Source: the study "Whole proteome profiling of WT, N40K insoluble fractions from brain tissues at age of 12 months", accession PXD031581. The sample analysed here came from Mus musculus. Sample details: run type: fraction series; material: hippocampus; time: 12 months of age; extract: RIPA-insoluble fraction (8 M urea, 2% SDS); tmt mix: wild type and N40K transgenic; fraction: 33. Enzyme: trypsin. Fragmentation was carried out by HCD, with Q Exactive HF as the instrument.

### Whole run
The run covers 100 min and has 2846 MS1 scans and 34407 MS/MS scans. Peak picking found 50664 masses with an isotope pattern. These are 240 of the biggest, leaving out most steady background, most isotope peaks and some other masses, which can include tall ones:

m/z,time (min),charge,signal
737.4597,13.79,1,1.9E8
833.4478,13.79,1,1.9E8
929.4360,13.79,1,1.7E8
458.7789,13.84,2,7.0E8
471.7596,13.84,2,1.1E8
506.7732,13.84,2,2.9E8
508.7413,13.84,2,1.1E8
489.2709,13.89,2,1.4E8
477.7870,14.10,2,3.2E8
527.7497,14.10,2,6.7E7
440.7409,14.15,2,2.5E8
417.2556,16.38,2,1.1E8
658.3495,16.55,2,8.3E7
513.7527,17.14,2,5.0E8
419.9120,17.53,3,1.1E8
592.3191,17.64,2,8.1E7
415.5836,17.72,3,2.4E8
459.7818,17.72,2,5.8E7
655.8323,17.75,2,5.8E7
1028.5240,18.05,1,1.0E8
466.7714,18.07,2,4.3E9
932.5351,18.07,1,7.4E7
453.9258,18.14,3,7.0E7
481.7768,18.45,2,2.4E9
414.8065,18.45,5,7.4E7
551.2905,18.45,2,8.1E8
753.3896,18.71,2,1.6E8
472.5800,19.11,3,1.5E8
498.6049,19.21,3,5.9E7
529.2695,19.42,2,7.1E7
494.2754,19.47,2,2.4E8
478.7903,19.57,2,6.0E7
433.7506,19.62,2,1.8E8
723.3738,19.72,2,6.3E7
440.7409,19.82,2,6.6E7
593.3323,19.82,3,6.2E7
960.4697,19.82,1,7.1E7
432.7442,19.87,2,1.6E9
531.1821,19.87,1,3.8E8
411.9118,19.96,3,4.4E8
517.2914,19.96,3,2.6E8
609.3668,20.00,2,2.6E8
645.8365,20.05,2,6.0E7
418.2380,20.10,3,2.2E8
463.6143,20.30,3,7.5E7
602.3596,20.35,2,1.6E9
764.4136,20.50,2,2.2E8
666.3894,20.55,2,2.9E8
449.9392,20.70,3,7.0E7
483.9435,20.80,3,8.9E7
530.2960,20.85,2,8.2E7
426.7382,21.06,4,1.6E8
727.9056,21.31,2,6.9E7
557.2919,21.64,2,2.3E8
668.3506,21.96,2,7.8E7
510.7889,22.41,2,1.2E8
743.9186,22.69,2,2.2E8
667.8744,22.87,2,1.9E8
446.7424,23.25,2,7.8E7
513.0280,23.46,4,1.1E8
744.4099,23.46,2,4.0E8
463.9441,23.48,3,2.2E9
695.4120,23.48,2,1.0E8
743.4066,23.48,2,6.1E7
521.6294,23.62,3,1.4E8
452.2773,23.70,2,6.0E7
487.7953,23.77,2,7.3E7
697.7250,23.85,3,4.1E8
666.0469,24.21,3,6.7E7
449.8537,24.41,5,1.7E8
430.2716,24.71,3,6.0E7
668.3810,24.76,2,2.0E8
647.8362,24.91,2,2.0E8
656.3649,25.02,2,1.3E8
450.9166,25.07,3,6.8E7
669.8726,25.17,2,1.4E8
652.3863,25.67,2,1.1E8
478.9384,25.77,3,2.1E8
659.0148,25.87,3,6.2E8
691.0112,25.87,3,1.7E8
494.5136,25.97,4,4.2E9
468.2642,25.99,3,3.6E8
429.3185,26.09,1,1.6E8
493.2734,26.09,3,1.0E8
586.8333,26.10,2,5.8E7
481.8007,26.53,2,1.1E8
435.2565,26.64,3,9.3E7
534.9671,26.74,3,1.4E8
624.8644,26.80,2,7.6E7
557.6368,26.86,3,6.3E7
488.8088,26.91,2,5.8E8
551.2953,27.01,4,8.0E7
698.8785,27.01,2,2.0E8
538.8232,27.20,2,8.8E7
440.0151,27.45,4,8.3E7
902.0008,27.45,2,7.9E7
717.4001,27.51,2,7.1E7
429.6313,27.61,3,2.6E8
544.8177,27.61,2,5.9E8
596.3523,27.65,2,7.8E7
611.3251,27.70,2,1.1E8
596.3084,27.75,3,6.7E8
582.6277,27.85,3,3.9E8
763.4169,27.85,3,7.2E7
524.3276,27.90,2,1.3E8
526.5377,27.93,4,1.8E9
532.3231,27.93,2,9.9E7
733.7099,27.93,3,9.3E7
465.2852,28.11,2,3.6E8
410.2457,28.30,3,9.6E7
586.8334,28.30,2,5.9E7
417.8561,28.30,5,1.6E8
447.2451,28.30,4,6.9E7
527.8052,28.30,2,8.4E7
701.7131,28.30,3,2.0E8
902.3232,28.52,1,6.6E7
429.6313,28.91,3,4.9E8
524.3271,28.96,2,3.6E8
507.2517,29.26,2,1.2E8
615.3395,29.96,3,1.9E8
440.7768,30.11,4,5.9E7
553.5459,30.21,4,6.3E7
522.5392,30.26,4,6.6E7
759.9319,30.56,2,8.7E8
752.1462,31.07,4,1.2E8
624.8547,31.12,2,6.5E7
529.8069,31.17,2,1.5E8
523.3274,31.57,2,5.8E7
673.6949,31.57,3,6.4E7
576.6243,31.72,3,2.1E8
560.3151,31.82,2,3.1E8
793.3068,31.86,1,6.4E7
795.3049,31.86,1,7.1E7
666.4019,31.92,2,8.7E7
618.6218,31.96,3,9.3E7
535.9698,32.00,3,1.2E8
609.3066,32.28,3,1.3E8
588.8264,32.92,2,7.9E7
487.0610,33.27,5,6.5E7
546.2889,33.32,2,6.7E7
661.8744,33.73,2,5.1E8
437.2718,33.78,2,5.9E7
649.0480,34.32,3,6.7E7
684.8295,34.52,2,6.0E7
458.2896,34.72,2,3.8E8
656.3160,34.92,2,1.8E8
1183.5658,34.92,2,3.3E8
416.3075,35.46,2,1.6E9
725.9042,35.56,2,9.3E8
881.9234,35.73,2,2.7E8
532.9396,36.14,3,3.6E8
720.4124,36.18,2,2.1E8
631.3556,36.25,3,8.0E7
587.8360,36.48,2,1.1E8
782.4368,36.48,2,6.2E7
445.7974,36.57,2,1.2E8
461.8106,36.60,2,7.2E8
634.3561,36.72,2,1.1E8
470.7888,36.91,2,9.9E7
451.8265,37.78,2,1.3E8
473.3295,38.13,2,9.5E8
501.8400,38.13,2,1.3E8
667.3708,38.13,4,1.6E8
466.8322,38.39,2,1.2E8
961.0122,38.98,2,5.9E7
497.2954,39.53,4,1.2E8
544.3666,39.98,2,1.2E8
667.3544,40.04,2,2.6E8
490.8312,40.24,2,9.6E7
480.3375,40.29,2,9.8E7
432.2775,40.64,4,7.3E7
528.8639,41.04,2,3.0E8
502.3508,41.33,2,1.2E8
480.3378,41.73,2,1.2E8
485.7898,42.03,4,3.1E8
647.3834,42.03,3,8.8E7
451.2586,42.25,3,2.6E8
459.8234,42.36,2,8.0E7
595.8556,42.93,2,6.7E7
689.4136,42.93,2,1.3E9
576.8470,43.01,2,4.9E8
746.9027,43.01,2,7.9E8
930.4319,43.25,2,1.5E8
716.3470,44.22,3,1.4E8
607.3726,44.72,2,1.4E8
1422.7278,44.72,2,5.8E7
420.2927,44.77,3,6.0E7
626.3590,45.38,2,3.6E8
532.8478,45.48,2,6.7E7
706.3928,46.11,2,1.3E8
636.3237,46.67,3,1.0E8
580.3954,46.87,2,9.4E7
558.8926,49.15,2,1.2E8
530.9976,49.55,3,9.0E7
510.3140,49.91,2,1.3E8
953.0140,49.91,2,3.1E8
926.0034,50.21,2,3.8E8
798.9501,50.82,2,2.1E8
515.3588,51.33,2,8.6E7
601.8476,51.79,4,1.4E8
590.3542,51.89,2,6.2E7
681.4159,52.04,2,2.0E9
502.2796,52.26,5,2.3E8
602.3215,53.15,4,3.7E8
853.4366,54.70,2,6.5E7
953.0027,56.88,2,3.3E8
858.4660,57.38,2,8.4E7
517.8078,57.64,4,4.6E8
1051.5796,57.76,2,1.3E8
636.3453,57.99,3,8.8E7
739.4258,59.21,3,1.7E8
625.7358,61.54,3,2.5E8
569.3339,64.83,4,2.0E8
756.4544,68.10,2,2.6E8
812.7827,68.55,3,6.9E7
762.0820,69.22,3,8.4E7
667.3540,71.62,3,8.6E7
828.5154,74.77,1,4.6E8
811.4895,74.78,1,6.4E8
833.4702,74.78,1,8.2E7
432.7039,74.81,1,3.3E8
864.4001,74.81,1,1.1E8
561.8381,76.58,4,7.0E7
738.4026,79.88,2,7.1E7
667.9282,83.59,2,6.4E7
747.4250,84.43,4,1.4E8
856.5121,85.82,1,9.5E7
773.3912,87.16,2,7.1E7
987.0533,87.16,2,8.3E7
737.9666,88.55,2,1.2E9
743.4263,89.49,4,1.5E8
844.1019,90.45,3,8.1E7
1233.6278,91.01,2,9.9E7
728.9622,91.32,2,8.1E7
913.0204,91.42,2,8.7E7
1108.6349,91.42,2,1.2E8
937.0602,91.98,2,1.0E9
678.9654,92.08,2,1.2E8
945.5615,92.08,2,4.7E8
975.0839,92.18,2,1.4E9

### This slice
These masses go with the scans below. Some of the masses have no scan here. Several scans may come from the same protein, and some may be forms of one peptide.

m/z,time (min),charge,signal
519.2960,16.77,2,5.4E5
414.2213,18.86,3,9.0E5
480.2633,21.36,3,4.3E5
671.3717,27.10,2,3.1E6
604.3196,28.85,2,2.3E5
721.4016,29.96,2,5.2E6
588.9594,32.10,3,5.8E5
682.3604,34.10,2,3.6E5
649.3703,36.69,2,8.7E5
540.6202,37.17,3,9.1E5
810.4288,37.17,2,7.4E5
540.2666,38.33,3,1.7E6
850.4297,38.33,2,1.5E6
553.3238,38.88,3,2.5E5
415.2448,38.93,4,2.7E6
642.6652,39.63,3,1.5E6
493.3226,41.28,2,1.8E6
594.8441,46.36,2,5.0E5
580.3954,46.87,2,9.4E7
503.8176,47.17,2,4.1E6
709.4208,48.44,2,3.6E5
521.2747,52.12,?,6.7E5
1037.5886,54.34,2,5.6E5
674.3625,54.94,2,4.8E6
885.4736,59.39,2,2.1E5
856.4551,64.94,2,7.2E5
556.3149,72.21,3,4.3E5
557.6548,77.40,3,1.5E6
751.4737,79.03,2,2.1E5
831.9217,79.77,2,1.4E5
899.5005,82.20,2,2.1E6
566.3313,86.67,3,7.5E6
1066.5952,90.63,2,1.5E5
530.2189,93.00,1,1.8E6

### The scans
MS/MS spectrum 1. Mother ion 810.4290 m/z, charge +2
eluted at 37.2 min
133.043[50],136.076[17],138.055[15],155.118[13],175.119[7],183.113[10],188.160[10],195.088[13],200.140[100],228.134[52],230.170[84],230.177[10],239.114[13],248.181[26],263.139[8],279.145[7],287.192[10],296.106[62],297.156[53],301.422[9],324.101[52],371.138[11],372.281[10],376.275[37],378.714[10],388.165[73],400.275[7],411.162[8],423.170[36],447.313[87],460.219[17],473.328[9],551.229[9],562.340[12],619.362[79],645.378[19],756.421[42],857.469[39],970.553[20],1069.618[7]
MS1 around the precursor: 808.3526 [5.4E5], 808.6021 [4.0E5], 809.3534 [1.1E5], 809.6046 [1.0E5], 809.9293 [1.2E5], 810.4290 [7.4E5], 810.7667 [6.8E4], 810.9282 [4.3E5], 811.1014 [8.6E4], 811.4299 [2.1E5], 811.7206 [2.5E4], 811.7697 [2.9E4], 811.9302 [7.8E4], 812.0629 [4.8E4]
Peak assignments: {"y(1)": 376.275, "y(2)": 447.313, "y(3)": 562.340, "y(4)": 619.362, "y(5)": 756.421, "y(6)": 857.469, "y(7)": 970.553, "y(8)": 1069.618, "b(2)": 228.134, "b(3)": 388.165, "b(4)": 551.229, "b(3)-NH3": 371.138, "a(2)": 200.140, "internal-HG": 195.088, "internal-TH": 239.114, "internal-YV": 263.139, "internal-C[Carbamidomethyl]Y-CO": 296.106, "internal-C[Carbamidomethyl]Y": 324.101, "internal-THGD": 411.162, "internal-C[Carbamidomethyl]YV": 423.170, "Imm-C(cam)": 133.043, "Imm-Y": 136.076, "cleaved tag": 230.170}
Candidates, best first:
- NIC[Carbamidomethyl]YVITHGDAK[TMT6plex], 99%
From: Myosin regulatory light chain 11 (Myl11, P97457)

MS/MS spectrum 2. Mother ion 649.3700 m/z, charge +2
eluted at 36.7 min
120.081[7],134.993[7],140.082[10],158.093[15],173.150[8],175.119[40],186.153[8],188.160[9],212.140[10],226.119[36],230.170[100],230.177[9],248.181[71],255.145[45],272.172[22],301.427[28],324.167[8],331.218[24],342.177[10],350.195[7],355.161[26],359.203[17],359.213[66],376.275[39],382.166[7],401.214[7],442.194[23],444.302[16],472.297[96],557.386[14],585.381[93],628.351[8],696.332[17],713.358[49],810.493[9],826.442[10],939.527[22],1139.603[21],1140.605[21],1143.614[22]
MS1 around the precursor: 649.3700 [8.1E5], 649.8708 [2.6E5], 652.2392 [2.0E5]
Peak assignments: {"y(1)": 175.119, "y(2)": 272.172, "y(3)": 359.203, "y(6)": 713.358, "y(7)": 826.442, "b(1)": 359.213, "b(2)": 472.297, "b(3)": 585.381, "b(5)": 810.493, "b(6)": 939.527, "y(1)-NH3": 158.093, "y(2)-NH3": 255.145, "y(3)-NH3": 342.177, "y(6)-NH3": 696.332, "a(1)": 331.218, "a(2)": 444.302, "a(3)": 557.386, "internal-PQ": 226.119, "internal-PQE": 355.161, "internal-PQES": 442.194, "cleaved tag": 230.170}
Candidates, best first:
- [TMT6plex]-ELIPQESPR, 99%
From: Splicing factor ESS-2 homolog (Ess2, O70279)

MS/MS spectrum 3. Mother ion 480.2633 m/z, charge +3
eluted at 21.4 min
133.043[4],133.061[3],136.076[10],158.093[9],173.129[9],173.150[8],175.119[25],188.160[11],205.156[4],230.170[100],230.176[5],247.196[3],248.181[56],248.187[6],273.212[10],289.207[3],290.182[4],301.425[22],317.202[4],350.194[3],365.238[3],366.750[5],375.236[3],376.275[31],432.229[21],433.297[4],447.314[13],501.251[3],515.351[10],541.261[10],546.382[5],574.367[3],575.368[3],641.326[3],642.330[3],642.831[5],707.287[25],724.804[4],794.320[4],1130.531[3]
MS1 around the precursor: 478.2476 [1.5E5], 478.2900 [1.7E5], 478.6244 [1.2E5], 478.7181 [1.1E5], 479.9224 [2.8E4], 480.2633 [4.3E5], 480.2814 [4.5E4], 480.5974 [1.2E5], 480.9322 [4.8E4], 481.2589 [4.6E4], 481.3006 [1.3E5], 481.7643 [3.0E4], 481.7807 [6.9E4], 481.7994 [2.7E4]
Peak assignments: {"y(1)": 376.275, "y(4)++": 366.750, "b(1)": 317.202, "b(2)": 432.229, "b(4)": 707.287, "b(5)": 794.320, "y(2)-NH3": 515.351, "a(1)": 289.207, "Imm-C(cam)": 133.043, "cleaved tag": 230.170}
Candidates, best first:
- [TMT6plex]-SDC[Carbamidomethyl]DSIRK[TMT6plex], 98%
From: Protocadherin Fat 3 (Fat3, Q8BNA6)

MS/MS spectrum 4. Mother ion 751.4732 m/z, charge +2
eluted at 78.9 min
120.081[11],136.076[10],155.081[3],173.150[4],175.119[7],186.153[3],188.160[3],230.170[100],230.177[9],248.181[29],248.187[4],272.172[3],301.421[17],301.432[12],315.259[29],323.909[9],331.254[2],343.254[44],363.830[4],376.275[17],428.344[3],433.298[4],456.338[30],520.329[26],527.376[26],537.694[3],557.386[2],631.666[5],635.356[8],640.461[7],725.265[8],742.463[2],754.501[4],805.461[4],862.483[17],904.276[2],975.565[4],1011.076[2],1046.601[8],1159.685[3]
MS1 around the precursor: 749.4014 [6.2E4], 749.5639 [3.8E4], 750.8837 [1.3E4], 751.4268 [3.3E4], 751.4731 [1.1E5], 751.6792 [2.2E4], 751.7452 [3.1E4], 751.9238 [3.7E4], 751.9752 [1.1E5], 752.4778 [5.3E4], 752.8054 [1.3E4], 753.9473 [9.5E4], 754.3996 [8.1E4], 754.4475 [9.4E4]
Peak assignments: {"y(1)": 376.275, "y(2)": 433.298, "y(3)": 520.329, "y(4)": 635.356, "y(6)": 805.461, "y(7)": 862.483, "y(8)": 975.565, "y(9)": 1046.601, "y(10)": 1159.685, "b(1)": 343.254, "b(2)": 456.338, "b(3)": 527.376, "b(4)": 640.461, "b(6)": 754.501, "a(1)": 315.259, "a(2)": 428.344, "precursor-H2O++": 742.463, "cleaved tag": 230.170}
Candidates, best first:
- [TMT6plex]-IIALGGLDSGK[TMT6plex], 99%
From: Protocadherin Fat 3 (Fat3, Q8BNA6)

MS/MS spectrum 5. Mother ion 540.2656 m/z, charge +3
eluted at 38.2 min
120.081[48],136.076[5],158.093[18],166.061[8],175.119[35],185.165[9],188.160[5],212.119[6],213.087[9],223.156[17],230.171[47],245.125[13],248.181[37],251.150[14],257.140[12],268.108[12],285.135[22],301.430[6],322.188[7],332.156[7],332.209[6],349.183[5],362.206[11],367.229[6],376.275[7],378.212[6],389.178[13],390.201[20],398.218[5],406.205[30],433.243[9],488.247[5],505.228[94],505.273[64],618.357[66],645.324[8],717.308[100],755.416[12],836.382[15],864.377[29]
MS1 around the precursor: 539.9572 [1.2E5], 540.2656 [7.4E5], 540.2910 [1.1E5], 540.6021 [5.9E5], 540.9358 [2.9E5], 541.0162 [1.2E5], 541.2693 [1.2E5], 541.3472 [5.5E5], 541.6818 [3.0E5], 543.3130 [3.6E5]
Peak assignments: {"y(1)": 175.119, "y(3)": 349.183, "y(4)": 406.205, "y(5)": 505.273, "y(6)": 618.357, "y(7)": 755.416, "y(7)++": 378.212, "b(1)": 390.201, "b(2)": 505.228, "b(4)": 717.308, "b(5)": 864.377, "y(1)-NH3": 158.093, "y(2)-NH3": 245.125, "y(3)-NH3": 332.156, "y(4)-NH3": 389.178, "y(5)-NH3": 488.247, "a(1)": 362.206, "a(5)": 836.382, "internal-DP": 213.087, "internal-HL-CO": 223.156, "internal-HL": 251.150, "internal-FH-CO": 257.140, "internal-FH": 285.135, "internal-FHL": 398.218, "Imm-F": 120.081, "cleaved tag": 230.171}
Candidates, best first:
- [TMT6plex]-C[Carbamidomethyl]DPDFHLVGSSR, 99%
From: Gamma-aminobutyric acid type B receptor subunit 1 (Gabbr1, Q9WV18)

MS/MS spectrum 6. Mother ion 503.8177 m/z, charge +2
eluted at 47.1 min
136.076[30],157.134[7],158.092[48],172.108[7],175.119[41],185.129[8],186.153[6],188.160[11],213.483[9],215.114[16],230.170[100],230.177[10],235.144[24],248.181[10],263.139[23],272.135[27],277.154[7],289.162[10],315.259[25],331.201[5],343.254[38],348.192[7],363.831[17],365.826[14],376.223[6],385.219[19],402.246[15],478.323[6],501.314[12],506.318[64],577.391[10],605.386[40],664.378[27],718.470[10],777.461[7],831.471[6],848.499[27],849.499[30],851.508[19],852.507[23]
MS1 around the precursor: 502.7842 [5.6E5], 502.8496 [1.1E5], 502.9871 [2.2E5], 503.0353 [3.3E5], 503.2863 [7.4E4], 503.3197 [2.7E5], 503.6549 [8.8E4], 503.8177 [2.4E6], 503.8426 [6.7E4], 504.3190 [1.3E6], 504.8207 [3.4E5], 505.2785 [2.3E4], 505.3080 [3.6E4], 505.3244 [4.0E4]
Peak assignments: {"y(1)": 175.119, "y(3)": 289.162, "y(4)": 402.246, "y(5)": 501.314, "y(6)": 664.378, "b(1)": 343.254, "b(2)": 506.318, "b(3)": 605.386, "b(4)": 718.470, "y(1)-NH3": 158.092, "y(2)-NH3": 215.114, "y(3)-NH3": 272.135, "y(4)-NH3": 385.219, "a(1)": 315.259, "a(2)": 478.323, "a(3)": 577.391, "internal-YV-CO": 235.144, "internal-YV": 263.139, "internal-YVL": 376.223, "Imm-Y": 136.076, "cleaved tag": 230.170}
Candidates, best first:
- [TMT6plex]-IYVLGGR, 85%
- [TMT6plex]-LYVIGGR, 10%
From: Kelch-like protein 22 (Klhl22, Q99JN2) (or a close relative)

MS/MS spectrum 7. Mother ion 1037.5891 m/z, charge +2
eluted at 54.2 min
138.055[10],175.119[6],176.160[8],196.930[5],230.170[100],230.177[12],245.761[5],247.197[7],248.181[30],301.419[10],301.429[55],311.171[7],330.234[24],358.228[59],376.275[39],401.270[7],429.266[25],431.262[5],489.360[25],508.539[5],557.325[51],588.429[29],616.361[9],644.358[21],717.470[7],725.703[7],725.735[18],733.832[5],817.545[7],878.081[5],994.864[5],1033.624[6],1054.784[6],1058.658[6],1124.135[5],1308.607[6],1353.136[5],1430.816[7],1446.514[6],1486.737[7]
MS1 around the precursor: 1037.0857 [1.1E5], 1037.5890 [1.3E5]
Peak assignments: {"y(1)": 376.275, "y(2)": 489.360, "y(3)": 588.429, "y(4)": 717.470, "b(1)": 358.228, "b(2)": 429.266, "b(3)": 557.325, "b(4)": 644.358, "a(1)": 330.234, "a(2)": 401.270, "a(4)": 616.361, "internal-PGGV": 311.171, "cleaved tag": 230.170}
Candidates, best first:
- [TMT6plex]-QAQSPGGVSSEVEVLK[TMT6plex] via the M+1 peak, 99%
From: Liprin-alpha-3 (Ppfia3, P60469)

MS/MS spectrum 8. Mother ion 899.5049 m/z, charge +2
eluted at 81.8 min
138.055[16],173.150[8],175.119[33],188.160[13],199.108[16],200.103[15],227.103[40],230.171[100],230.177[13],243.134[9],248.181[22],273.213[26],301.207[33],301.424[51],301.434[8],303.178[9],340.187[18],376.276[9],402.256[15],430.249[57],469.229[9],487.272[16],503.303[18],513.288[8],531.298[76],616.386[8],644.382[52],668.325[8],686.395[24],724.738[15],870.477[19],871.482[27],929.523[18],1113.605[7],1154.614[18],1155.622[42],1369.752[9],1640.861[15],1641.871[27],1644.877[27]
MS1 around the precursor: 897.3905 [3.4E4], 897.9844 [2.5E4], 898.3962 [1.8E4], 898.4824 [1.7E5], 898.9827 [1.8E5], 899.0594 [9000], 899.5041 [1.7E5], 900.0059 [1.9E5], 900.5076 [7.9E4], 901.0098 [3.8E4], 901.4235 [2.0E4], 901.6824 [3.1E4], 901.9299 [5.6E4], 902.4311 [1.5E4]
Peak assignments: {"y(1)": 175.119, "y(2)": 303.178, "y(6)": 686.395, "y(10)": 1154.614, "b(1)": 301.207, "b(2)": 430.249, "b(3)": 531.298, "b(4)": 644.382, "b(6)": 870.477, "b(3)-H2O": 513.288, "a(1)": 273.213, "a(2)": 402.256, "a(3)": 503.303, "a(4)": 616.386, "internal-PE-CO": 199.108, "internal-AQ": 200.103, "internal-PE": 227.103, "internal-EI": 243.134, "internal-LPE": 340.187, "internal-PEIE": 469.229, "internal-PEIEAQ": 668.325, "cleaved tag": 230.171}
Candidates, best first:
- [TMT6plex]-AETLPEIEAQLAQR, 99%
From: Liprin-alpha-3 (Ppfia3, P60469)

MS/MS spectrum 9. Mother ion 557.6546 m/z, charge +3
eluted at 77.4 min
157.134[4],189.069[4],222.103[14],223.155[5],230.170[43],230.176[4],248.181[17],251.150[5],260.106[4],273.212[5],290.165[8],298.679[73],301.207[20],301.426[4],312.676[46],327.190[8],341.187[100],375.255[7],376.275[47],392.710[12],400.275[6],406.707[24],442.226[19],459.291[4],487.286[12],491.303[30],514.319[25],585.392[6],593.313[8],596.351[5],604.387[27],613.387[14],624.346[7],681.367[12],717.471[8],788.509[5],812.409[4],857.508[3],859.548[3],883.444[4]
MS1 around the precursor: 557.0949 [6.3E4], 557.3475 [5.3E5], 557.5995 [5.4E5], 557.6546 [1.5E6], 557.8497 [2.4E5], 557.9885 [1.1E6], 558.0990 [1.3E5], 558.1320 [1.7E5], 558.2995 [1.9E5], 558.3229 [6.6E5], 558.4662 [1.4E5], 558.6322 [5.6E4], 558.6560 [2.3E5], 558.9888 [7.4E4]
Peak assignments: {"y(1)": 376.275, "y(2)": 491.303, "y(3)": 604.387, "y(4)": 717.471, "y(5)": 788.509, "y(6)": 859.548, "b(1)": 301.207, "b(2)": 487.286, "b(3)": 624.346, "b(3)++": 312.676, "b(4)": 681.367, "b(4)++": 341.187, "b(5)": 812.409, "b(5)++": 406.707, "b(6)": 883.444, "b(6)++": 442.226, "a(1)": 273.212, "a(2)": 459.291, "a(3)": 596.351, "internal-GM": 189.069, "internal-GMA": 260.106, "cleaved tag": 230.170}
Candidates, best first:
- [TMT6plex]-AWHGMAALLDK[TMT6plex], 99%
From: Kelch-like protein 22 (Klhl22, Q99JN2)

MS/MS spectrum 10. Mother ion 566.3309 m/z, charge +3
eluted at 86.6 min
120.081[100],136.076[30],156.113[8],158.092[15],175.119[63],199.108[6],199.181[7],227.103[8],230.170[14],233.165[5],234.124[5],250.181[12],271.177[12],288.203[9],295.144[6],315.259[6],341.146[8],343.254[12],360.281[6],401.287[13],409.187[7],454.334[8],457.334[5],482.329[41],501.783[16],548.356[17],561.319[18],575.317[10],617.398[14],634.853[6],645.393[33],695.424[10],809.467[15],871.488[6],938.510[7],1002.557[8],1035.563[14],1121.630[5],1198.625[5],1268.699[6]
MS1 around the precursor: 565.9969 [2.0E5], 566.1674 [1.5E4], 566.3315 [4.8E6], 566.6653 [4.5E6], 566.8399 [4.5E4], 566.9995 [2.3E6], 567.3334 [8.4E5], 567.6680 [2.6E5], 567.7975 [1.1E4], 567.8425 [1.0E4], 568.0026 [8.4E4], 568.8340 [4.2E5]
Peak assignments: {"y(1)": 175.119, "y(2)": 288.203, "y(3)": 401.287, "y(4)": 548.356, "y(5)": 695.424, "y(6)": 809.467, "y(7)": 938.510, "y(8)": 1035.563, "y(9)": 1198.625, "b(1)": 343.254, "b(2)++": 250.181, "b(6)": 1002.557, "b(6)++": 501.783, "b(7)++": 575.317, "y(1)-NH3": 158.092, "y(2)-NH3": 271.177, "b(2)-NH3": 482.329, "b(3)-NH3": 645.393, "b(5)-NH3": 871.488, "a(1)": 315.259, "internal-PE-CO": 199.108, "internal-PE": 227.103, "internal-FF": 295.144, "internal-PEN": 341.146, "internal-NFF": 409.187, "Imm-F": 120.081, "Imm-Y": 136.076, "cleaved tag": 230.170}
Candidates, best first:
- [TMT6plex]-IRYPENFFLLR, 99%
From: Serine/threonine-protein phosphatase PP1-alpha catalytic subunit (Ppp1ca, P62137)

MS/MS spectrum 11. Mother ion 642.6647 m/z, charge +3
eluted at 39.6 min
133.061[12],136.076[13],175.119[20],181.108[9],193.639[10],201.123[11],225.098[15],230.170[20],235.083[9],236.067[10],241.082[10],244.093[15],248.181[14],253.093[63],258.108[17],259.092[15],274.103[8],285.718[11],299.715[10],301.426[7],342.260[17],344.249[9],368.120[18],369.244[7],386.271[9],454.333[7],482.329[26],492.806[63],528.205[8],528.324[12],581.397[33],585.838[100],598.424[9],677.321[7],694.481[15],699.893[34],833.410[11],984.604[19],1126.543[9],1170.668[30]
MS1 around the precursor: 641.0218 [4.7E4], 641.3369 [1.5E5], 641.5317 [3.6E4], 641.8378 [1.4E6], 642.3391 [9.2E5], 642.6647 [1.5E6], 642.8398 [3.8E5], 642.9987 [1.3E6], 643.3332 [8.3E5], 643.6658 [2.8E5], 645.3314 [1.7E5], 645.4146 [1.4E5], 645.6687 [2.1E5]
Peak assignments: {"y(4)": 528.205, "b(1)": 386.271, "b(1)++": 193.639, "b(3)": 598.424, "b(3)++": 299.715, "b(7)": 984.604, "b(7)++": 492.806, "b(8)++": 528.324, "b(9)": 1170.668, "b(9)++": 585.838, "b(11)++": 699.893, "y(2)-H2O": 258.108, "y(2)-NH3": 259.092, "b(2)-NH3": 482.329, "b(3)-NH3": 581.397, "b(4)-NH3": 694.481, "internal-DH-CO": 225.098, "internal-DQ": 244.093, "internal-DH": 253.093, "internal-TGD": 274.103, "internal-DHD": 368.120, "cleaved tag": 230.170}
Candidates, best first:
- [TMT6plex]-RIVITGDADIDHDQE, 90%
From: a variant or close relative of Band 4.1-like protein 3 (Epb41l3, Q9WV92)

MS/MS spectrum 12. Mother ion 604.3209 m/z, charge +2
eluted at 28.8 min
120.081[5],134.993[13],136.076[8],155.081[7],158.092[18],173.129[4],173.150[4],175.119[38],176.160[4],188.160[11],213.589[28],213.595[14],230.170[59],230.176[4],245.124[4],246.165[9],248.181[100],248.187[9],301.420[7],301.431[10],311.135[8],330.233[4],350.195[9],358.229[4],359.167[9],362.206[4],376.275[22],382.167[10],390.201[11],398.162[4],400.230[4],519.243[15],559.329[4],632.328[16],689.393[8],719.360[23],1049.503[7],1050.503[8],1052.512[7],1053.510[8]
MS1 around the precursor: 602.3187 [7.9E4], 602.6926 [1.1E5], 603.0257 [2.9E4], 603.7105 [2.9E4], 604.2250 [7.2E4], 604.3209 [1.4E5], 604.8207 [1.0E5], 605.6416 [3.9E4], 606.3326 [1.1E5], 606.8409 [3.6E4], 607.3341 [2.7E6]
Peak assignments: {"y(1)": 175.119, "y(6)": 689.393, "b(1)": 390.201, "b(2)": 519.243, "b(3)": 632.328, "b(4)": 719.360, "y(1)-NH3": 158.092, "y(2)-NH3": 245.124, "y(3)-NH3": 359.167, "a(1)": 362.206, "cleaved tag": 230.170}
Candidates, best first:
- [TMT6plex]-C[Carbamidomethyl]ELSINSR, 99%
From: Probable ubiquitin carboxyl-terminal hydrolase MINDY-4 (Mindy4, Q3UQI9)

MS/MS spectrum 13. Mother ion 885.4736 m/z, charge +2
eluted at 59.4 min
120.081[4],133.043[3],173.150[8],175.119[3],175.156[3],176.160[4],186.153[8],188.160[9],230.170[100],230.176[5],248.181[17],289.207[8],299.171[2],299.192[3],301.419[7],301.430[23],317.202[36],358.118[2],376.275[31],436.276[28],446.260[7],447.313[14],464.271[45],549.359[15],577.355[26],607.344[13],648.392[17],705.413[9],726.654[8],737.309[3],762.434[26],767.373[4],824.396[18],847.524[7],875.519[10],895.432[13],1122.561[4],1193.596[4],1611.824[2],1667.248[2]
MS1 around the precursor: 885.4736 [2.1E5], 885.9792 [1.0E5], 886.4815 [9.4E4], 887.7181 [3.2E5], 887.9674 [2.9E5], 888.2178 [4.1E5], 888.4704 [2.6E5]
Peak assignments: {"y(1)": 376.275, "y(2)": 447.313, "y(3)": 607.344, "y(4)": 767.373, "y(5)": 824.396, "y(6)": 895.432, "y(9)": 1122.561, "y(10)": 1193.596, "b(1)": 317.202, "b(2)": 464.271, "b(3)": 577.355, "b(4)": 648.392, "b(5)": 705.413, "b(6)": 762.434, "b(7)": 875.519, "b(2)-H2O": 446.260, "a(1)": 289.207, "a(2)": 436.276, "a(3)": 549.359, "a(7)": 847.524, "internal-LAGG": 299.171, "Imm-F": 120.081, "Imm-C(cam)": 133.043, "cleaved tag": 230.170}
Candidates, best first:
- [TMT6plex]-SFLAGGIAGC[Carbamidomethyl]C[Carbamidomethyl]AK[TMT6plex], 99%
From: Solute carrier family 25 member 16 (Slc25a16, Q8C0K5)

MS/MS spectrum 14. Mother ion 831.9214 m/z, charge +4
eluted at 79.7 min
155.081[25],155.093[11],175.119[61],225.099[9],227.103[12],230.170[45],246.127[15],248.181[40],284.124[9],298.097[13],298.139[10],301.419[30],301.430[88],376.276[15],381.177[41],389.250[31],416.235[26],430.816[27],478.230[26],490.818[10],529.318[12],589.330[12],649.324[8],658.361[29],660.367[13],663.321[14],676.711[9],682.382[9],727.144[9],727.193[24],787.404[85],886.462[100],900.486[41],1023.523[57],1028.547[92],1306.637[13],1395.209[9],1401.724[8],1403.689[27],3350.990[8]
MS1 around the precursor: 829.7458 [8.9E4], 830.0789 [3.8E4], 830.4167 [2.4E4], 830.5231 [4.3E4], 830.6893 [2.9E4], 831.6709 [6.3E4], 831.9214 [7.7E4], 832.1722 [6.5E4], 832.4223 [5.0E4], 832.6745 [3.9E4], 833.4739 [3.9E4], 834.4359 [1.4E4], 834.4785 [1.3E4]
Peak assignments: {"y(1)": 175.119, "y(3)": 389.250, "y(5)": 589.330, "y(6)": 660.367, "y(8)": 886.462, "y(9)": 1023.523, "y(12)": 1306.637, "y(13)": 1403.689, "b(2)": 416.235, "b(3)": 529.318, "b(4)": 658.361, "b(5)": 787.404, "b(6)": 900.486, "b(7)": 1028.547, "b(9)++": 663.321, "internal-GP": 155.081, "internal-PE": 227.103, "internal-PAD": 284.124, "internal-HC[Carbamidomethyl]": 298.097, "internal-PEA": 298.139, "internal-PPAD": 381.177, "internal-PPPAD": 478.230, "cleaved tag": 230.170}
Candidates, best first:
- [TMT6plex]-GEIEELQHC[Carbamidomethyl]LLQSGPPPADHPEAAETLR via the M+1 peak, 98%
From: CAP-Gly domain-containing linker protein 2 (Clip2, Q9Z0H8)

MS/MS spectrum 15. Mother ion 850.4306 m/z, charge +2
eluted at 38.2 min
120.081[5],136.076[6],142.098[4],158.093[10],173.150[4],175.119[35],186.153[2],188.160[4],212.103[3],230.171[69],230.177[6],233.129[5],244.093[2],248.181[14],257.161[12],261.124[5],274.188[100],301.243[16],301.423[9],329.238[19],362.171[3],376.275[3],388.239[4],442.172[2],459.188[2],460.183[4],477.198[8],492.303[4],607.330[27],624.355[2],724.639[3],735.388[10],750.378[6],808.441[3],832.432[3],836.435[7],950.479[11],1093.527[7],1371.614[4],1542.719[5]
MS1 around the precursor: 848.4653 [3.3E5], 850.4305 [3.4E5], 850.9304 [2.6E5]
Peak assignments: {"y(1)": 175.119, "y(2)": 274.188, "y(6)": 750.378, "y(9)": 1093.527, "y(11)": 1371.614, "b(1)": 329.238, "b(2)": 492.303, "b(3)": 607.330, "b(4)": 735.388, "b(5)": 836.435, "b(6)": 950.479, "y(1)-NH3": 158.093, "y(2)-NH3": 257.161, "a(1)": 301.243, "a(5)": 808.441, "internal-NP": 212.103, "internal-PY-CO": 233.129, "internal-DQ": 244.093, "internal-PY": 261.124, "internal-PYT": 362.171, "internal-PYTD": 477.198, "Imm-Y": 136.076, "cleaved tag": 230.171}
Candidates, best first:
- [TMT6plex]-VYDQTNPYTDVR, 99%
From: Ubiquitin carboxyl-terminal hydrolase 24 (Usp24, B1AY13)

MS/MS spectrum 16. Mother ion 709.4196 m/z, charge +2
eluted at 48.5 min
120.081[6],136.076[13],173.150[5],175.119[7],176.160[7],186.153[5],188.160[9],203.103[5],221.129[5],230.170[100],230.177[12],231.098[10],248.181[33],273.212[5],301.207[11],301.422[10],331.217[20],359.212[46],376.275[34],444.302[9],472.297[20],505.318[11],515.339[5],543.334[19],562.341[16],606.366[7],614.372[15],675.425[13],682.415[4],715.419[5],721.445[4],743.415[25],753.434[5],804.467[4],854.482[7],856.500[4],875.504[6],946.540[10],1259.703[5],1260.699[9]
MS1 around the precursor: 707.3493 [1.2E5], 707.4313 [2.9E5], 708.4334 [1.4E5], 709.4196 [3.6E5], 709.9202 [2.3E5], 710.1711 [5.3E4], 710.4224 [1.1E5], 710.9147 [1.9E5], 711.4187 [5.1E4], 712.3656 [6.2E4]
Peak assignments: {"y(1)": 376.275, "y(2)": 505.318, "y(3)": 562.341, "y(4)": 675.425, "y(5)": 804.467, "y(6)": 875.504, "y(7)": 946.540, "b(1)": 359.212, "b(2)": 472.297, "b(3)": 543.334, "b(4)": 614.372, "b(5)": 743.415, "b(6)": 856.500, "a(1)": 331.217, "a(2)": 444.302, "a(3)": 515.339, "a(5)": 715.419, "cleaved tag": 230.170}
Candidates, best first:
- [TMT6plex]-EIAAELGEK[TMT6plex], 99%
From: Nucleolar protein 9 (Nop9, Q8BMC4)

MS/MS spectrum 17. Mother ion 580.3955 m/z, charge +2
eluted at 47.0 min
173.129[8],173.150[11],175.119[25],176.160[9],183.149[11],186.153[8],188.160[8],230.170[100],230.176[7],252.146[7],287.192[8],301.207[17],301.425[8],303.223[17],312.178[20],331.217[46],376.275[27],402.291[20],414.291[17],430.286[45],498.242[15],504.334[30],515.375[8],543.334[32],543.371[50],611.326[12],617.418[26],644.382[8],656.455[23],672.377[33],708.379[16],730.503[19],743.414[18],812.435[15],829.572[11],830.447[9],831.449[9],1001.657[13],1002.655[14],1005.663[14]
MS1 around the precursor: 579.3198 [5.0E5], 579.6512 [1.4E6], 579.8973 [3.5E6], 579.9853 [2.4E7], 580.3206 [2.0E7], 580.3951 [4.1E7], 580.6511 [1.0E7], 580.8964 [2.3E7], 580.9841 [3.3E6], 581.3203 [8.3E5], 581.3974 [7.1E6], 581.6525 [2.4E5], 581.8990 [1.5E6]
Peak assignments: {"y(1)": 376.275, "y(4)": 617.418, "y(5)": 730.503, "y(6)": 829.572, "b(1)": 331.217, "b(2)": 430.286, "b(3)": 543.371, "a(1)": 303.223, "a(2)": 402.291, "a(3)": 515.375, "cleaved tag": 230.170}
Candidates, best first:
- [TMT6plex]-TVLAGLK[TMT6plex], 35%
- something else, 65%
From: BC005685 protein (BC005685, Q99J11), if the peptide is right
Likely interfering peptide: [TMT6plex]-ALEEASLSPLGEHR/3 at m/z 579.98, with y(1) 175.119, y(2) 312.178, b(2) 414.291, y(4) 498.242, b(3) 543.334, y(5) 611.326, b(4) 672.377, y(6) 708.379, b(5) 743.414, b(6) 830.447

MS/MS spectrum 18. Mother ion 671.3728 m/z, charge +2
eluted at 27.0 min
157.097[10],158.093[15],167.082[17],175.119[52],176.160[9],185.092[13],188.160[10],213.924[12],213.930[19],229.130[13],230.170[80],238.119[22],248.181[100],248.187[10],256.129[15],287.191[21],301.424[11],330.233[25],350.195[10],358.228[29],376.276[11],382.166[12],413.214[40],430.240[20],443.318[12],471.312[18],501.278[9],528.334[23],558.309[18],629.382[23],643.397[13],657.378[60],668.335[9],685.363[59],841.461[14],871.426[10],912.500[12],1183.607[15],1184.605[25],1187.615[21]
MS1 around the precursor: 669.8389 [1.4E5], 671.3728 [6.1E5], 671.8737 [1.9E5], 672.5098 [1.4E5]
Peak assignments: {"y(1)": 175.119, "y(4)": 430.240, "y(5)": 501.278, "y(7)": 685.363, "y(9)": 871.426, "b(1)": 287.191, "b(2)": 358.228, "b(3)": 471.312, "b(4)": 528.334, "b(5)": 657.378, "b(7)": 841.461, "b(8)": 912.500, "y(1)-NH3": 158.093, "y(2)-NH3": 229.130, "y(4)-NH3": 413.214, "y(7)-NH3": 668.335, "a(2)": 330.233, "a(3)": 443.318, "a(5)": 629.382, "internal-PS-CO": 157.097, "internal-PS-H2O": 167.082, "internal-PS": 185.092, "internal-PSA-H2O": 238.119, "internal-PSA": 256.129, "cleaved tag": 230.170}
Candidates, best first:
- [TMT6plex]-GALGEPSAPSAR, 99%
From: Centriole, cilia and spindle-associated protein (Ccsap, Q8QZT2)

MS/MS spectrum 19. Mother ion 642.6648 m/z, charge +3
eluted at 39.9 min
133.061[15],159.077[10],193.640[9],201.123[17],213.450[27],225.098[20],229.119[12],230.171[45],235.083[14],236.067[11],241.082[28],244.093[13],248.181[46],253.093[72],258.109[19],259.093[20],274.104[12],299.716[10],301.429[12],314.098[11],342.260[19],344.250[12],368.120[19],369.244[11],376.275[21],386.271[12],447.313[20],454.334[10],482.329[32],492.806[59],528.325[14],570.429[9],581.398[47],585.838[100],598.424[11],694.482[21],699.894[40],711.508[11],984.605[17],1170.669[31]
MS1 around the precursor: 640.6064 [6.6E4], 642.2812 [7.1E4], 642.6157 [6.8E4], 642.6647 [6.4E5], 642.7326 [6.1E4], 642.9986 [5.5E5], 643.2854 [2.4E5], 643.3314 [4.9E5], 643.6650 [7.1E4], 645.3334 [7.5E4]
The same precursor as scan 11 and at about the same time. The peaks in common include that scan's b(3), b(3)++, b(7), b(7)++, b(8)++, b(9), b(9)++ and b(11)++.
Peak assignments: {"b(1)": 386.271, "b(1)++": 193.640, "b(3)": 598.424, "b(3)++": 299.716, "b(4)": 711.508, "b(7)": 984.605, "b(7)++": 492.806, "b(8)++": 528.325, "b(9)": 1170.669, "b(9)++": 585.838, "b(11)++": 699.894, "y(2)-H2O": 258.109, "y(2)-NH3": 259.093, "b(2)-NH3": 482.329, "b(3)-NH3": 581.398, "b(4)-NH3": 694.482, "a(3)": 570.429, "internal-TG": 159.077, "internal-DI-CO": 201.123, "internal-DH-CO": 225.098, "internal-DI": 229.119, "internal-DQ": 244.093, "internal-DH": 253.093, "internal-TGD": 274.104, "internal-DHD": 368.120, "cleaved tag": 230.171}
Candidates, best first:
- [TMT6plex]-RIVITGDADIDHDQE, 99%
From: a variant or close relative of Band 4.1-like protein 3 (Epb41l3, Q9WV92)

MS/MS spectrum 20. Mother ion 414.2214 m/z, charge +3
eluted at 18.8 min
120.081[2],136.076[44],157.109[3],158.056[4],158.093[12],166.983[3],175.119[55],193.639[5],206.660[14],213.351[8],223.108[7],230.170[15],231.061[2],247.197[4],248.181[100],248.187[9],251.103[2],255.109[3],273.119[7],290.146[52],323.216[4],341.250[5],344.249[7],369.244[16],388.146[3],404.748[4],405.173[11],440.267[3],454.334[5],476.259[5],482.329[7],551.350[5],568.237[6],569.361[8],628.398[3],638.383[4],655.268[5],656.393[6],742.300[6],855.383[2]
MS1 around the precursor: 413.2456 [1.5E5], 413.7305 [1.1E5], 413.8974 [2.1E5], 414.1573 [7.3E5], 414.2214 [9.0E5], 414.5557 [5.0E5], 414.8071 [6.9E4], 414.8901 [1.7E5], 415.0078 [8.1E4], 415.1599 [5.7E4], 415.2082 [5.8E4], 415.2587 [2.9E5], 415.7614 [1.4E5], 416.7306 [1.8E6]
Peak assignments: {"y(1)": 175.119, "y(2)": 290.146, "y(3)": 405.173, "y(4)": 568.237, "y(5)": 655.268, "y(6)": 742.300, "y(7)": 855.383, "b(1)++": 193.639, "b(6)++": 476.259, "y(1)-H2O": 157.109, "y(1)-NH3": 158.093, "y(2)-NH3": 273.119, "y(3)-NH3": 388.146, "b(2)-NH3": 482.329, "b(3)-NH3": 569.361, "b(4)-NH3": 656.393, "internal-SY-CO": 223.108, "internal-DD": 231.061, "internal-SY": 251.103, "Imm-Y": 136.076, "cleaved tag": 230.170}
Candidates, best first:
- [TMT6plex]-RISSYDDR, 99%
From: Protein KHNYN (Khnyn, Q80U38)

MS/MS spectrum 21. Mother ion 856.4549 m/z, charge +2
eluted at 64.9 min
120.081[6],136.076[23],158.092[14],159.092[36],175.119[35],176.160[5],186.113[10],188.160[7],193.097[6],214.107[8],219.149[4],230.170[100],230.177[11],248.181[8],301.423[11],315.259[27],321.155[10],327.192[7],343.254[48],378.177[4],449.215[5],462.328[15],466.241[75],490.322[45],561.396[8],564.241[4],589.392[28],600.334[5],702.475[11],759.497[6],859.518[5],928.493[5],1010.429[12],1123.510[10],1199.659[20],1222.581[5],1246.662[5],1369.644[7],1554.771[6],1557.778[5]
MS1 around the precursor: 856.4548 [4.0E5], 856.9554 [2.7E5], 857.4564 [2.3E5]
Peak assignments: {"y(1)": 175.119, "y(4)": 466.241, "y(10)": 1010.429, "y(11)": 1123.510, "y(12)": 1222.581, "y(13)": 1369.644, "b(1)": 343.254, "b(2)": 490.322, "b(3)": 589.392, "b(4)": 702.475, "b(5)": 759.497, "b(10)": 1246.662, "y(1)-NH3": 158.092, "y(2)-NH3": 321.155, "y(3)-NH3": 378.177, "y(4)-NH3": 449.215, "y(5)-NH3": 564.241, "a(1)": 315.259, "a(2)": 462.328, "a(3)": 561.396, "Imm-F": 120.081, "Imm-Y": 136.076, "cleaved tag": 230.170}
Candidates, best first:
- [TMT6plex]-LFVIGGSNNDAGYR, 99%
From: Kelch-like protein 22 (Klhl22, Q99JN2)

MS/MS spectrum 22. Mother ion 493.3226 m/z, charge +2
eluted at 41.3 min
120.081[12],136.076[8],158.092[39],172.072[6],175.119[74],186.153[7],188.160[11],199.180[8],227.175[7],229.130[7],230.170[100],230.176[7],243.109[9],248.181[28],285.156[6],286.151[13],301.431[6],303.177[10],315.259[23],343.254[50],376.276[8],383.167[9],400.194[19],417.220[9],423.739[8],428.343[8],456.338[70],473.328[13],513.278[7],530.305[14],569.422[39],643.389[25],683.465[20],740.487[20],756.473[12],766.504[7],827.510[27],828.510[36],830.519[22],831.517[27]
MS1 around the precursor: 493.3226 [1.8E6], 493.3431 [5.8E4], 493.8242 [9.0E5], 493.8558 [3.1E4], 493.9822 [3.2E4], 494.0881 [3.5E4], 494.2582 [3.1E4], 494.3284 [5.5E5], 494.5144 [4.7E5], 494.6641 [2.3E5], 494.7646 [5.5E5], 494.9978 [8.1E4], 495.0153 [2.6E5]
Peak assignments: {"y(1)": 175.119, "y(3)": 303.177, "y(4)": 417.220, "y(5)": 530.305, "y(6)": 643.389, "b(1)": 343.254, "b(2)": 456.338, "b(3)": 569.422, "b(4)": 683.465, "b(5)": 740.487, "y(1)-NH3": 158.092, "y(2)-NH3": 229.130, "y(3)-NH3": 286.151, "y(4)-NH3": 400.194, "y(5)-NH3": 513.278, "a(1)": 315.259, "a(2)": 428.343, "internal-NG": 172.072, "internal-LL-CO": 199.180, "internal-LL": 227.175, "internal-NGA": 243.109, "internal-LNG": 285.156, "cleaved tag": 230.170}
Candidates, best first:
- [TMT6plex]-LLLNGAR, 99%
From: E3 ubiquitin-protein ligase HUWE1 (Huwe1, Q7TMY8)

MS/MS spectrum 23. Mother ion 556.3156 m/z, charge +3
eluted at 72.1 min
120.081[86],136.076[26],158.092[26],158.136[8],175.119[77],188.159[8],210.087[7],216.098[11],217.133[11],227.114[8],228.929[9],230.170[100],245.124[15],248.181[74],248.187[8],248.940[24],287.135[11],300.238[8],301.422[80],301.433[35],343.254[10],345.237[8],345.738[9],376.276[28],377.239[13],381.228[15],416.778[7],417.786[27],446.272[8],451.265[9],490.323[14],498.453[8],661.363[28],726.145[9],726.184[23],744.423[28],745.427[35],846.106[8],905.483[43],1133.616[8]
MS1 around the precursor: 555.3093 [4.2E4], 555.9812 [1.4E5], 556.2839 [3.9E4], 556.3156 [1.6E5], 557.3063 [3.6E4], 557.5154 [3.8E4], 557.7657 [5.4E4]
Peak assignments: {"y(1)": 175.119, "y(4)": 446.272, "y(6)": 661.363, "y(8)": 905.483, "b(1)": 377.239, "b(2)": 490.323, "b(4)++": 381.228, "y(1)-NH3": 158.092, "y(2)-NH3": 245.124, "b(4)-NH3": 744.423, "internal-SQA": 287.135, "Imm-F": 120.081, "cleaved tag": 230.170, "b(4)-NH3 13C": 745.427}
Candidates, best first:
- [TMT6plex]-FLRDPFSQALSR via the M+1 peak, 99%
From: Splicing factor ESS-2 homolog (Ess2, O70279)

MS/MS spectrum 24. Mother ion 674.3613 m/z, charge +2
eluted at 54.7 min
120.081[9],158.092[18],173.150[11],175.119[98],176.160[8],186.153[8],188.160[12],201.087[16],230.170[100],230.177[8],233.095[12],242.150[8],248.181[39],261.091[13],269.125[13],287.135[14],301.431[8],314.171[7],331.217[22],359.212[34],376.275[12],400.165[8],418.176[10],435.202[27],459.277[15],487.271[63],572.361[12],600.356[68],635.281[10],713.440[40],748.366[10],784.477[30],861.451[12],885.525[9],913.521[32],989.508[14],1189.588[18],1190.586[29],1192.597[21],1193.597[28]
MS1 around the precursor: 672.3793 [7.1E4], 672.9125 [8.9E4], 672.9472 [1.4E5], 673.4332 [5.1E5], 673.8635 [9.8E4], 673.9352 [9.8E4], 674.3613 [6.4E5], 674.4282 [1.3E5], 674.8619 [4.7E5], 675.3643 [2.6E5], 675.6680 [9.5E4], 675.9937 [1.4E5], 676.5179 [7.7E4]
Peak assignments: {"y(1)": 175.119, "y(3)": 435.202, "y(5)": 635.281, "y(6)": 748.366, "y(7)": 861.451, "y(8)": 989.508, "b(1)": 359.212, "b(2)": 487.271, "b(3)": 600.356, "b(4)": 713.440, "b(5)": 784.477, "b(6)": 913.521, "y(1)-NH3": 158.092, "y(2)-NH3": 287.135, "y(3)-NH3": 418.176, "a(1)": 331.217, "a(2)": 459.277, "a(3)": 572.361, "a(6)": 885.525, "internal-AE": 201.087, "internal-EM-CO": 233.095, "internal-QL": 242.150, "internal-EM": 261.091, "internal-LAE": 314.171, "cleaved tag": 230.170}
Candidates, best first:
- [TMT6plex]-EQLLAEMER, 99%
From: Liprin-alpha-3 (Ppfia3, P60469)

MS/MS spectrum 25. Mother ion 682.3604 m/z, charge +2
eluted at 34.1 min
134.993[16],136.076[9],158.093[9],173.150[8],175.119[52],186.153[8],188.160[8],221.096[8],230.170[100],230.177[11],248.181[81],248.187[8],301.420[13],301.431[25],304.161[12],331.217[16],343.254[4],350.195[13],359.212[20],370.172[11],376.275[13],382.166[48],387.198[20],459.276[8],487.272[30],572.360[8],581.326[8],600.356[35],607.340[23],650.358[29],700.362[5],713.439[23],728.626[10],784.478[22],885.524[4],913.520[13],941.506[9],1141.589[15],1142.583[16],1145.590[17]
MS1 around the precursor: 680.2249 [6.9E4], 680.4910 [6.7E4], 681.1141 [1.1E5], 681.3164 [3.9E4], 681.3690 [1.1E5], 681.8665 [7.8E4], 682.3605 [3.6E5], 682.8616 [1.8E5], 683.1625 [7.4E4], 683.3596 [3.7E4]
Compared with scan 24, this peptide measures about 16.00 Da heavier. Shared peaks include scan 24's b(1), b(2), b(3), b(4), b(5), b(6) and y(1).
Peak assignments: {"y(1)": 175.119, "y(2)": 304.161, "b(1)": 359.212, "b(2)": 487.272, "b(3)": 600.356, "b(4)": 713.439, "b(5)": 784.478, "b(6)": 913.520, "y(1)-NH3": 158.093, "y(3)-CH4SO": 387.198, "y(6)-CH4SO": 700.362, "y(8)-CH4SO": 941.506, "a(1)": 331.217, "a(2)": 459.276, "a(3)": 572.360, "a(6)": 885.524, "precursor-CH4SO++": 650.358, "cleaved tag": 230.170}
Candidates, best first:
- [TMT6plex]-EQLLAEM[Oxidation]ER, 99%
From: Liprin-alpha-3 (Ppfia3, P60469)

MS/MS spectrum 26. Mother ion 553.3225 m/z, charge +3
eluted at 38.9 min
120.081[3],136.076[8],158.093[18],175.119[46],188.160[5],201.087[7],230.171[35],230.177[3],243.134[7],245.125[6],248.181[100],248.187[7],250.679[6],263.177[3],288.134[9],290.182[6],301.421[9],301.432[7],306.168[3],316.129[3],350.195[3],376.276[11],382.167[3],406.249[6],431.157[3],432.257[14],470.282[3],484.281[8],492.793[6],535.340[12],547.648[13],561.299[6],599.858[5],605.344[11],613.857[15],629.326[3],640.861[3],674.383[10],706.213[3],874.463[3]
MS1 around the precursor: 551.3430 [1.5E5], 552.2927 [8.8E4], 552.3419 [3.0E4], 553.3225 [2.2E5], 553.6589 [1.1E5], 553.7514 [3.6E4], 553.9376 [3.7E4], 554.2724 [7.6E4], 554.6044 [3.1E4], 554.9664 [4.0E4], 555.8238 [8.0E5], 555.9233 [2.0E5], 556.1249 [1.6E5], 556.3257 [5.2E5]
Peak assignments: {"y(1)": 175.119, "y(4)": 432.257, "y(5)": 561.299, "y(6)": 674.383, "y(8)": 874.463, "b(6)++": 492.793, "b(8)++": 613.857, "y(1)-NH3": 158.093, "y(2)-NH3": 245.125, "b(2)-NH3++": 263.177, "b(6)-NH3++": 484.281, "b(8)-NH3++": 605.344, "b(9)-NH3++": 640.861, "precursor-NH3+++": 547.648, "cleaved tag": 230.171}
Candidates, best first:
- [TMT6plex]-RRLEAELEAVSR, 90%
From: CAP-Gly domain-containing linker protein 2 (Clip2, Q9Z0H8)

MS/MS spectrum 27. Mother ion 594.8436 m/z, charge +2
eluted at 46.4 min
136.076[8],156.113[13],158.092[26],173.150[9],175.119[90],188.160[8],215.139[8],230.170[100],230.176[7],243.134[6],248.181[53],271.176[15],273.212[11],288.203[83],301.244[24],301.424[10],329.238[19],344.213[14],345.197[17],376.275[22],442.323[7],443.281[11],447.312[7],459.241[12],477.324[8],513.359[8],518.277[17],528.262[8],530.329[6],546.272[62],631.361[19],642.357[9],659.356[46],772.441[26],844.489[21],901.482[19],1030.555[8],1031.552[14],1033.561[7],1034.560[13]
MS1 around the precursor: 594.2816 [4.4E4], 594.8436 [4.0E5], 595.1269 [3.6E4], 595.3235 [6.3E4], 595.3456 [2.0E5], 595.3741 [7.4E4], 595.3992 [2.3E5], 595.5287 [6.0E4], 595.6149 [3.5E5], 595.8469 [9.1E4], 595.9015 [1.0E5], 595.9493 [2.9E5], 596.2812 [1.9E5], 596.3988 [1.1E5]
Peak assignments: {"y(1)": 175.119, "y(2)": 288.203, "y(4)": 530.329, "y(7)": 844.489, "b(1)": 345.197, "b(2)": 459.241, "b(3)": 546.272, "b(4)": 659.356, "b(5)": 772.441, "b(6)": 901.482, "y(1)-NH3": 158.092, "y(2)-NH3": 271.176, "b(3)-H2O": 528.262, "a(3)": 518.277, "a(4)": 631.361, "internal-LE-CO": 215.139, "internal-LE": 243.134, "cleaved tag": 230.170}
Candidates, best first:
- [TMT6plex]-DNSILEIR, 99%
From: Leucine-rich repeat transmembrane protein FLRT1 (Flrt1, Q6RKD8) (or a close relative)

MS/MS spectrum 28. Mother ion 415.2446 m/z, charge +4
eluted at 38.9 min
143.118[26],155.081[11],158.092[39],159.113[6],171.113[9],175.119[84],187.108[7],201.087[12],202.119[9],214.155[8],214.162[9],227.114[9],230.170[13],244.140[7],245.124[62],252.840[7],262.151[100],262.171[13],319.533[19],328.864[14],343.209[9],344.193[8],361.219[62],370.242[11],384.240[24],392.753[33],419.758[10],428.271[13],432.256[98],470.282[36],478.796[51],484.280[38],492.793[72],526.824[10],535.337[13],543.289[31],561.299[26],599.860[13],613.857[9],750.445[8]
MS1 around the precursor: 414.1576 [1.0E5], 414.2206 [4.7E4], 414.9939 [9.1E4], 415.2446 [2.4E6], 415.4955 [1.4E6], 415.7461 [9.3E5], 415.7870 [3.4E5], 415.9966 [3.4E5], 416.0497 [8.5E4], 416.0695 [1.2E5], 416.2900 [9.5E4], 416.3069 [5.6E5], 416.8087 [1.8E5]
Same neutral mass as scan 26, in a different charge state and at about the same time. The peaks in common include that scan's b(6)++, b(8)++, y(1), y(4) and y(5).
Peak assignments: {"y(1)": 175.119, "y(2)": 262.151, "y(3)": 361.219, "y(4)": 432.256, "y(5)": 561.299, "b(4)++": 392.753, "b(4)+++": 262.171, "b(5)++": 428.271, "b(6)++": 492.793, "b(6)+++": 328.864, "b(8)++": 613.857, "y(1)-NH3": 158.092, "y(2)-H2O": 244.140, "y(2)-NH3": 245.124, "y(3)-H2O": 343.209, "y(3)-NH3": 344.193, "y(5)-H2O": 543.289, "b(4)-NH3++": 384.240, "b(5)-NH3++": 419.758, "b(6)-NH3++": 484.280, "internal-AV-CO": 143.118, "internal-VS-CO": 159.113, "internal-AV": 171.113, "internal-VS": 187.108, "internal-EA": 201.087, "cleaved tag": 230.170}
Candidates, best first:
- [TMT6plex]-RRLEAELEAVSR, 99%
From: CAP-Gly domain-containing linker protein 2 (Clip2, Q9Z0H8)

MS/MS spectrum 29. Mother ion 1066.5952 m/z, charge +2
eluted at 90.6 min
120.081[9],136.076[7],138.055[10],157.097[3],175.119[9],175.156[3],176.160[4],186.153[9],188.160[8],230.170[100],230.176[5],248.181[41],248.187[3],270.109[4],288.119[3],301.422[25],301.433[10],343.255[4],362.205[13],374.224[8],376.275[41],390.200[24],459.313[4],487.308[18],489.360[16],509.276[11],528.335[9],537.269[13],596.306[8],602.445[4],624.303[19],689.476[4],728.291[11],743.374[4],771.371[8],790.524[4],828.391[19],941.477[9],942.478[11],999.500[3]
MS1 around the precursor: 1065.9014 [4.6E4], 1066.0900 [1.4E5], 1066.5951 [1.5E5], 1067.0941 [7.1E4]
Peak assignments: {"y(1)": 376.275, "y(2)": 489.360, "y(3)": 602.445, "y(4)": 689.476, "y(5)": 790.524, "b(1)": 390.200, "b(2)": 537.269, "b(3)": 624.303, "b(4)": 771.371, "b(5)": 828.391, "b(6)": 941.477, "a(1)": 362.205, "a(2)": 509.276, "a(3)": 596.306, "a(4)": 743.374, "Imm-F": 120.081, "cleaved tag": 230.170, "b(6) 13C": 942.478}
Candidates, best first:
- [TMT6plex]-C[Carbamidomethyl]FSFGIGQGASTSLIK[TMT6plex] via the M+1 peak, 99%
From: von Willebrand factor A domain-containing protein 5A (Vwa5a, Q99KC8)

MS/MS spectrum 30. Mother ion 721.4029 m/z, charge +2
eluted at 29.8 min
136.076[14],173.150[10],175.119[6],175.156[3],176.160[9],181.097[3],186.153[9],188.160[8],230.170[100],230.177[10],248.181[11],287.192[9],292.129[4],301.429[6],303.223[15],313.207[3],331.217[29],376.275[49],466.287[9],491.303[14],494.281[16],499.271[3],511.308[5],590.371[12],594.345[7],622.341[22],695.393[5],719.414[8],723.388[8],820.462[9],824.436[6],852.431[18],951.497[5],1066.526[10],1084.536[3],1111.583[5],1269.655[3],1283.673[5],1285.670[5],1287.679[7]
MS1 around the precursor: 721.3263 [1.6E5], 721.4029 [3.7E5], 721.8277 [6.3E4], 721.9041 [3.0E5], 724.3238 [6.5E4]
Peak assignments: {"y(1)": 376.275, "y(2)": 491.303, "y(3)": 590.371, "y(4)": 719.414, "y(5)": 820.462, "y(7)": 1111.583, "b(1)": 331.217, "b(2)": 494.281, "b(3)": 622.341, "b(4)": 723.388, "b(5)": 852.431, "b(6)": 951.497, "b(7)": 1066.526, "a(1)": 303.223, "a(2)": 466.287, "a(3)": 594.345, "a(4)": 695.393, "a(5)": 824.436, "internal-YQ": 292.129, "Imm-Y": 136.076, "cleaved tag": 230.170}
Candidates, best first:
- [TMT6plex]-TYQTEVDK[TMT6plex], 99%
From: CAP-Gly domain-containing linker protein 2 (Clip2, Q9Z0H8)

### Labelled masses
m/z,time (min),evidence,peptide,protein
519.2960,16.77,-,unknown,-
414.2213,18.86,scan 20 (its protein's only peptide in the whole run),[TMT6plex]-RISSYDDR,Khnyn (rests on one peptide)
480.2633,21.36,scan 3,[TMT6plex]-SDC[Carbamidomethyl]DSIRK[TMT6plex],Fat3
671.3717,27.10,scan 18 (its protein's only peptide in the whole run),[TMT6plex]-GALGEPSAPSAR,Ccsap (rests on one peptide)
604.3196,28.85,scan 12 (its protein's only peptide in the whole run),[TMT6plex]-C[Carbamidomethyl]ELSINSR,Mindy4 (rests on one peptide)
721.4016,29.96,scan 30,[TMT6plex]-TYQTEVDK[TMT6plex],Clip2
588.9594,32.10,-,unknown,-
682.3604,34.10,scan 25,[TMT6plex]-EQLLAEM[Oxidation]ER,Ppfia3
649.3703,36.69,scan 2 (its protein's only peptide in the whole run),[TMT6plex]-ELIPQESPR,Ess2 (rests on one peptide)
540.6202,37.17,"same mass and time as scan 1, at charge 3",NIC[Carbamidomethyl]YVITHGDAK[TMT6plex],Myl11
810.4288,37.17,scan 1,NIC[Carbamidomethyl]YVITHGDAK[TMT6plex],Myl11
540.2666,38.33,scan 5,[TMT6plex]-C[Carbamidomethyl]DPDFHLVGSSR,Gabbr1
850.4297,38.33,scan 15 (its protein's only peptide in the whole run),[TMT6plex]-VYDQTNPYTDVR,Usp24 (rests on one peptide)
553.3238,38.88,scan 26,[TMT6plex]-RRLEAELEAVSR,Clip2
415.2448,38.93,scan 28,[TMT6plex]-RRLEAELEAVSR,Clip2
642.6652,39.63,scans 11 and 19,[TMT6plex]-RIVITGDADIDHDQE,a variant or close relative of Epb41l3
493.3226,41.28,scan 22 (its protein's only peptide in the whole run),[TMT6plex]-LLLNGAR,Huwe1 (rests on one peptide)
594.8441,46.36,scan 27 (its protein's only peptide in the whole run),[TMT6plex]-DNSILEIR,Flrt1 (or a close relative) (rests on one peptide)
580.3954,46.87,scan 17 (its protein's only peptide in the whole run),[TMT6plex]-TVLAGLK[TMT6plex] (only a guess),"BC005685 protein (Q99J11), if the peptide is right (rests on one peptide)"
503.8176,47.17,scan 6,[TMT6plex]-IYVLGGR,Klhl22 (or a close relative)
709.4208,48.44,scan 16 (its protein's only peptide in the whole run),[TMT6plex]-EIAAELGEK[TMT6plex],Nop9 (rests on one peptide)
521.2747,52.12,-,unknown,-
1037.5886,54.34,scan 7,[TMT6plex]-QAQSPGGVSSEVEVLK[TMT6plex] via the M+1 peak,Ppfia3
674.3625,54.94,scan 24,[TMT6plex]-EQLLAEMER,Ppfia3
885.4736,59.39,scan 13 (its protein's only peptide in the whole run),[TMT6plex]-SFLAGGIAGC[Carbamidomethyl]C[Carbamidomethyl]AK[TMT6plex],Slc25a16 (rests on one peptide)
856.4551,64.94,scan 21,[TMT6plex]-LFVIGGSNNDAGYR,Klhl22
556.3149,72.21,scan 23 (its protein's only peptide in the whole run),[TMT6plex]-FLRDPFSQALSR via the M+1 peak,Ess2 (rests on one peptide)
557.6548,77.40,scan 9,[TMT6plex]-AWHGMAALLDK[TMT6plex],Klhl22
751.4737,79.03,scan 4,[TMT6plex]-IIALGGLDSGK[TMT6plex],Fat3
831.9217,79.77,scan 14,[TMT6plex]-GEIEELQHC[Carbamidomethyl]LLQSGPPPADHPEAAETLR via the M+1 peak,Clip2
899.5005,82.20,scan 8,[TMT6plex]-AETLPEIEAQLAQR,Ppfia3
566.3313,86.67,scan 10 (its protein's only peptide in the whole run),[TMT6plex]-IRYPENFFLLR,Ppp1ca (rests on one peptide)
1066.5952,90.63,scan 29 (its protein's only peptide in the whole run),[TMT6plex]-C[Carbamidomethyl]FSFGIGQGASTSLIK[TMT6plex] via the M+1 peak,Vwa5a (rests on one peptide)
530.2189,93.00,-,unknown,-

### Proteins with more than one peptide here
- Scans 2 and 23: 2 peptides of Splicing factor ESS-2 homolog (Ess2, O70279). These scans cover residues 254-265 and 289-297 of its 479 residues.
- Scans 3 and 4: 2 peptides of Protocadherin Fat 3 (Fat3, Q8BNA6). These scans cover residues 3604-3614 and 4295-4302 of its 4555 residues.
- Scans 6, 9 and 21: 3 peptides of Kelch-like protein 22 (Klhl22, Q99JN2). These scans cover residues 484-508 and 546-552 of its 634 residues. 1 of the peptides could also come from a close relative.
- Scans 7, 8, 24 and 25: 3 peptides of Liprin-alpha-3 (Ppfia3, P60469). These scans cover residues 139-154, 368-381 and 481-489 of its 1194 residues.
- Scans 14, 26, 28 and 30: 3 peptides of CAP-Gly domain-containing linker protein 2 (Clip2, Q9Z0H8). These scans cover residues 518-545, 574-581 and 876-887 of its 1047 residues.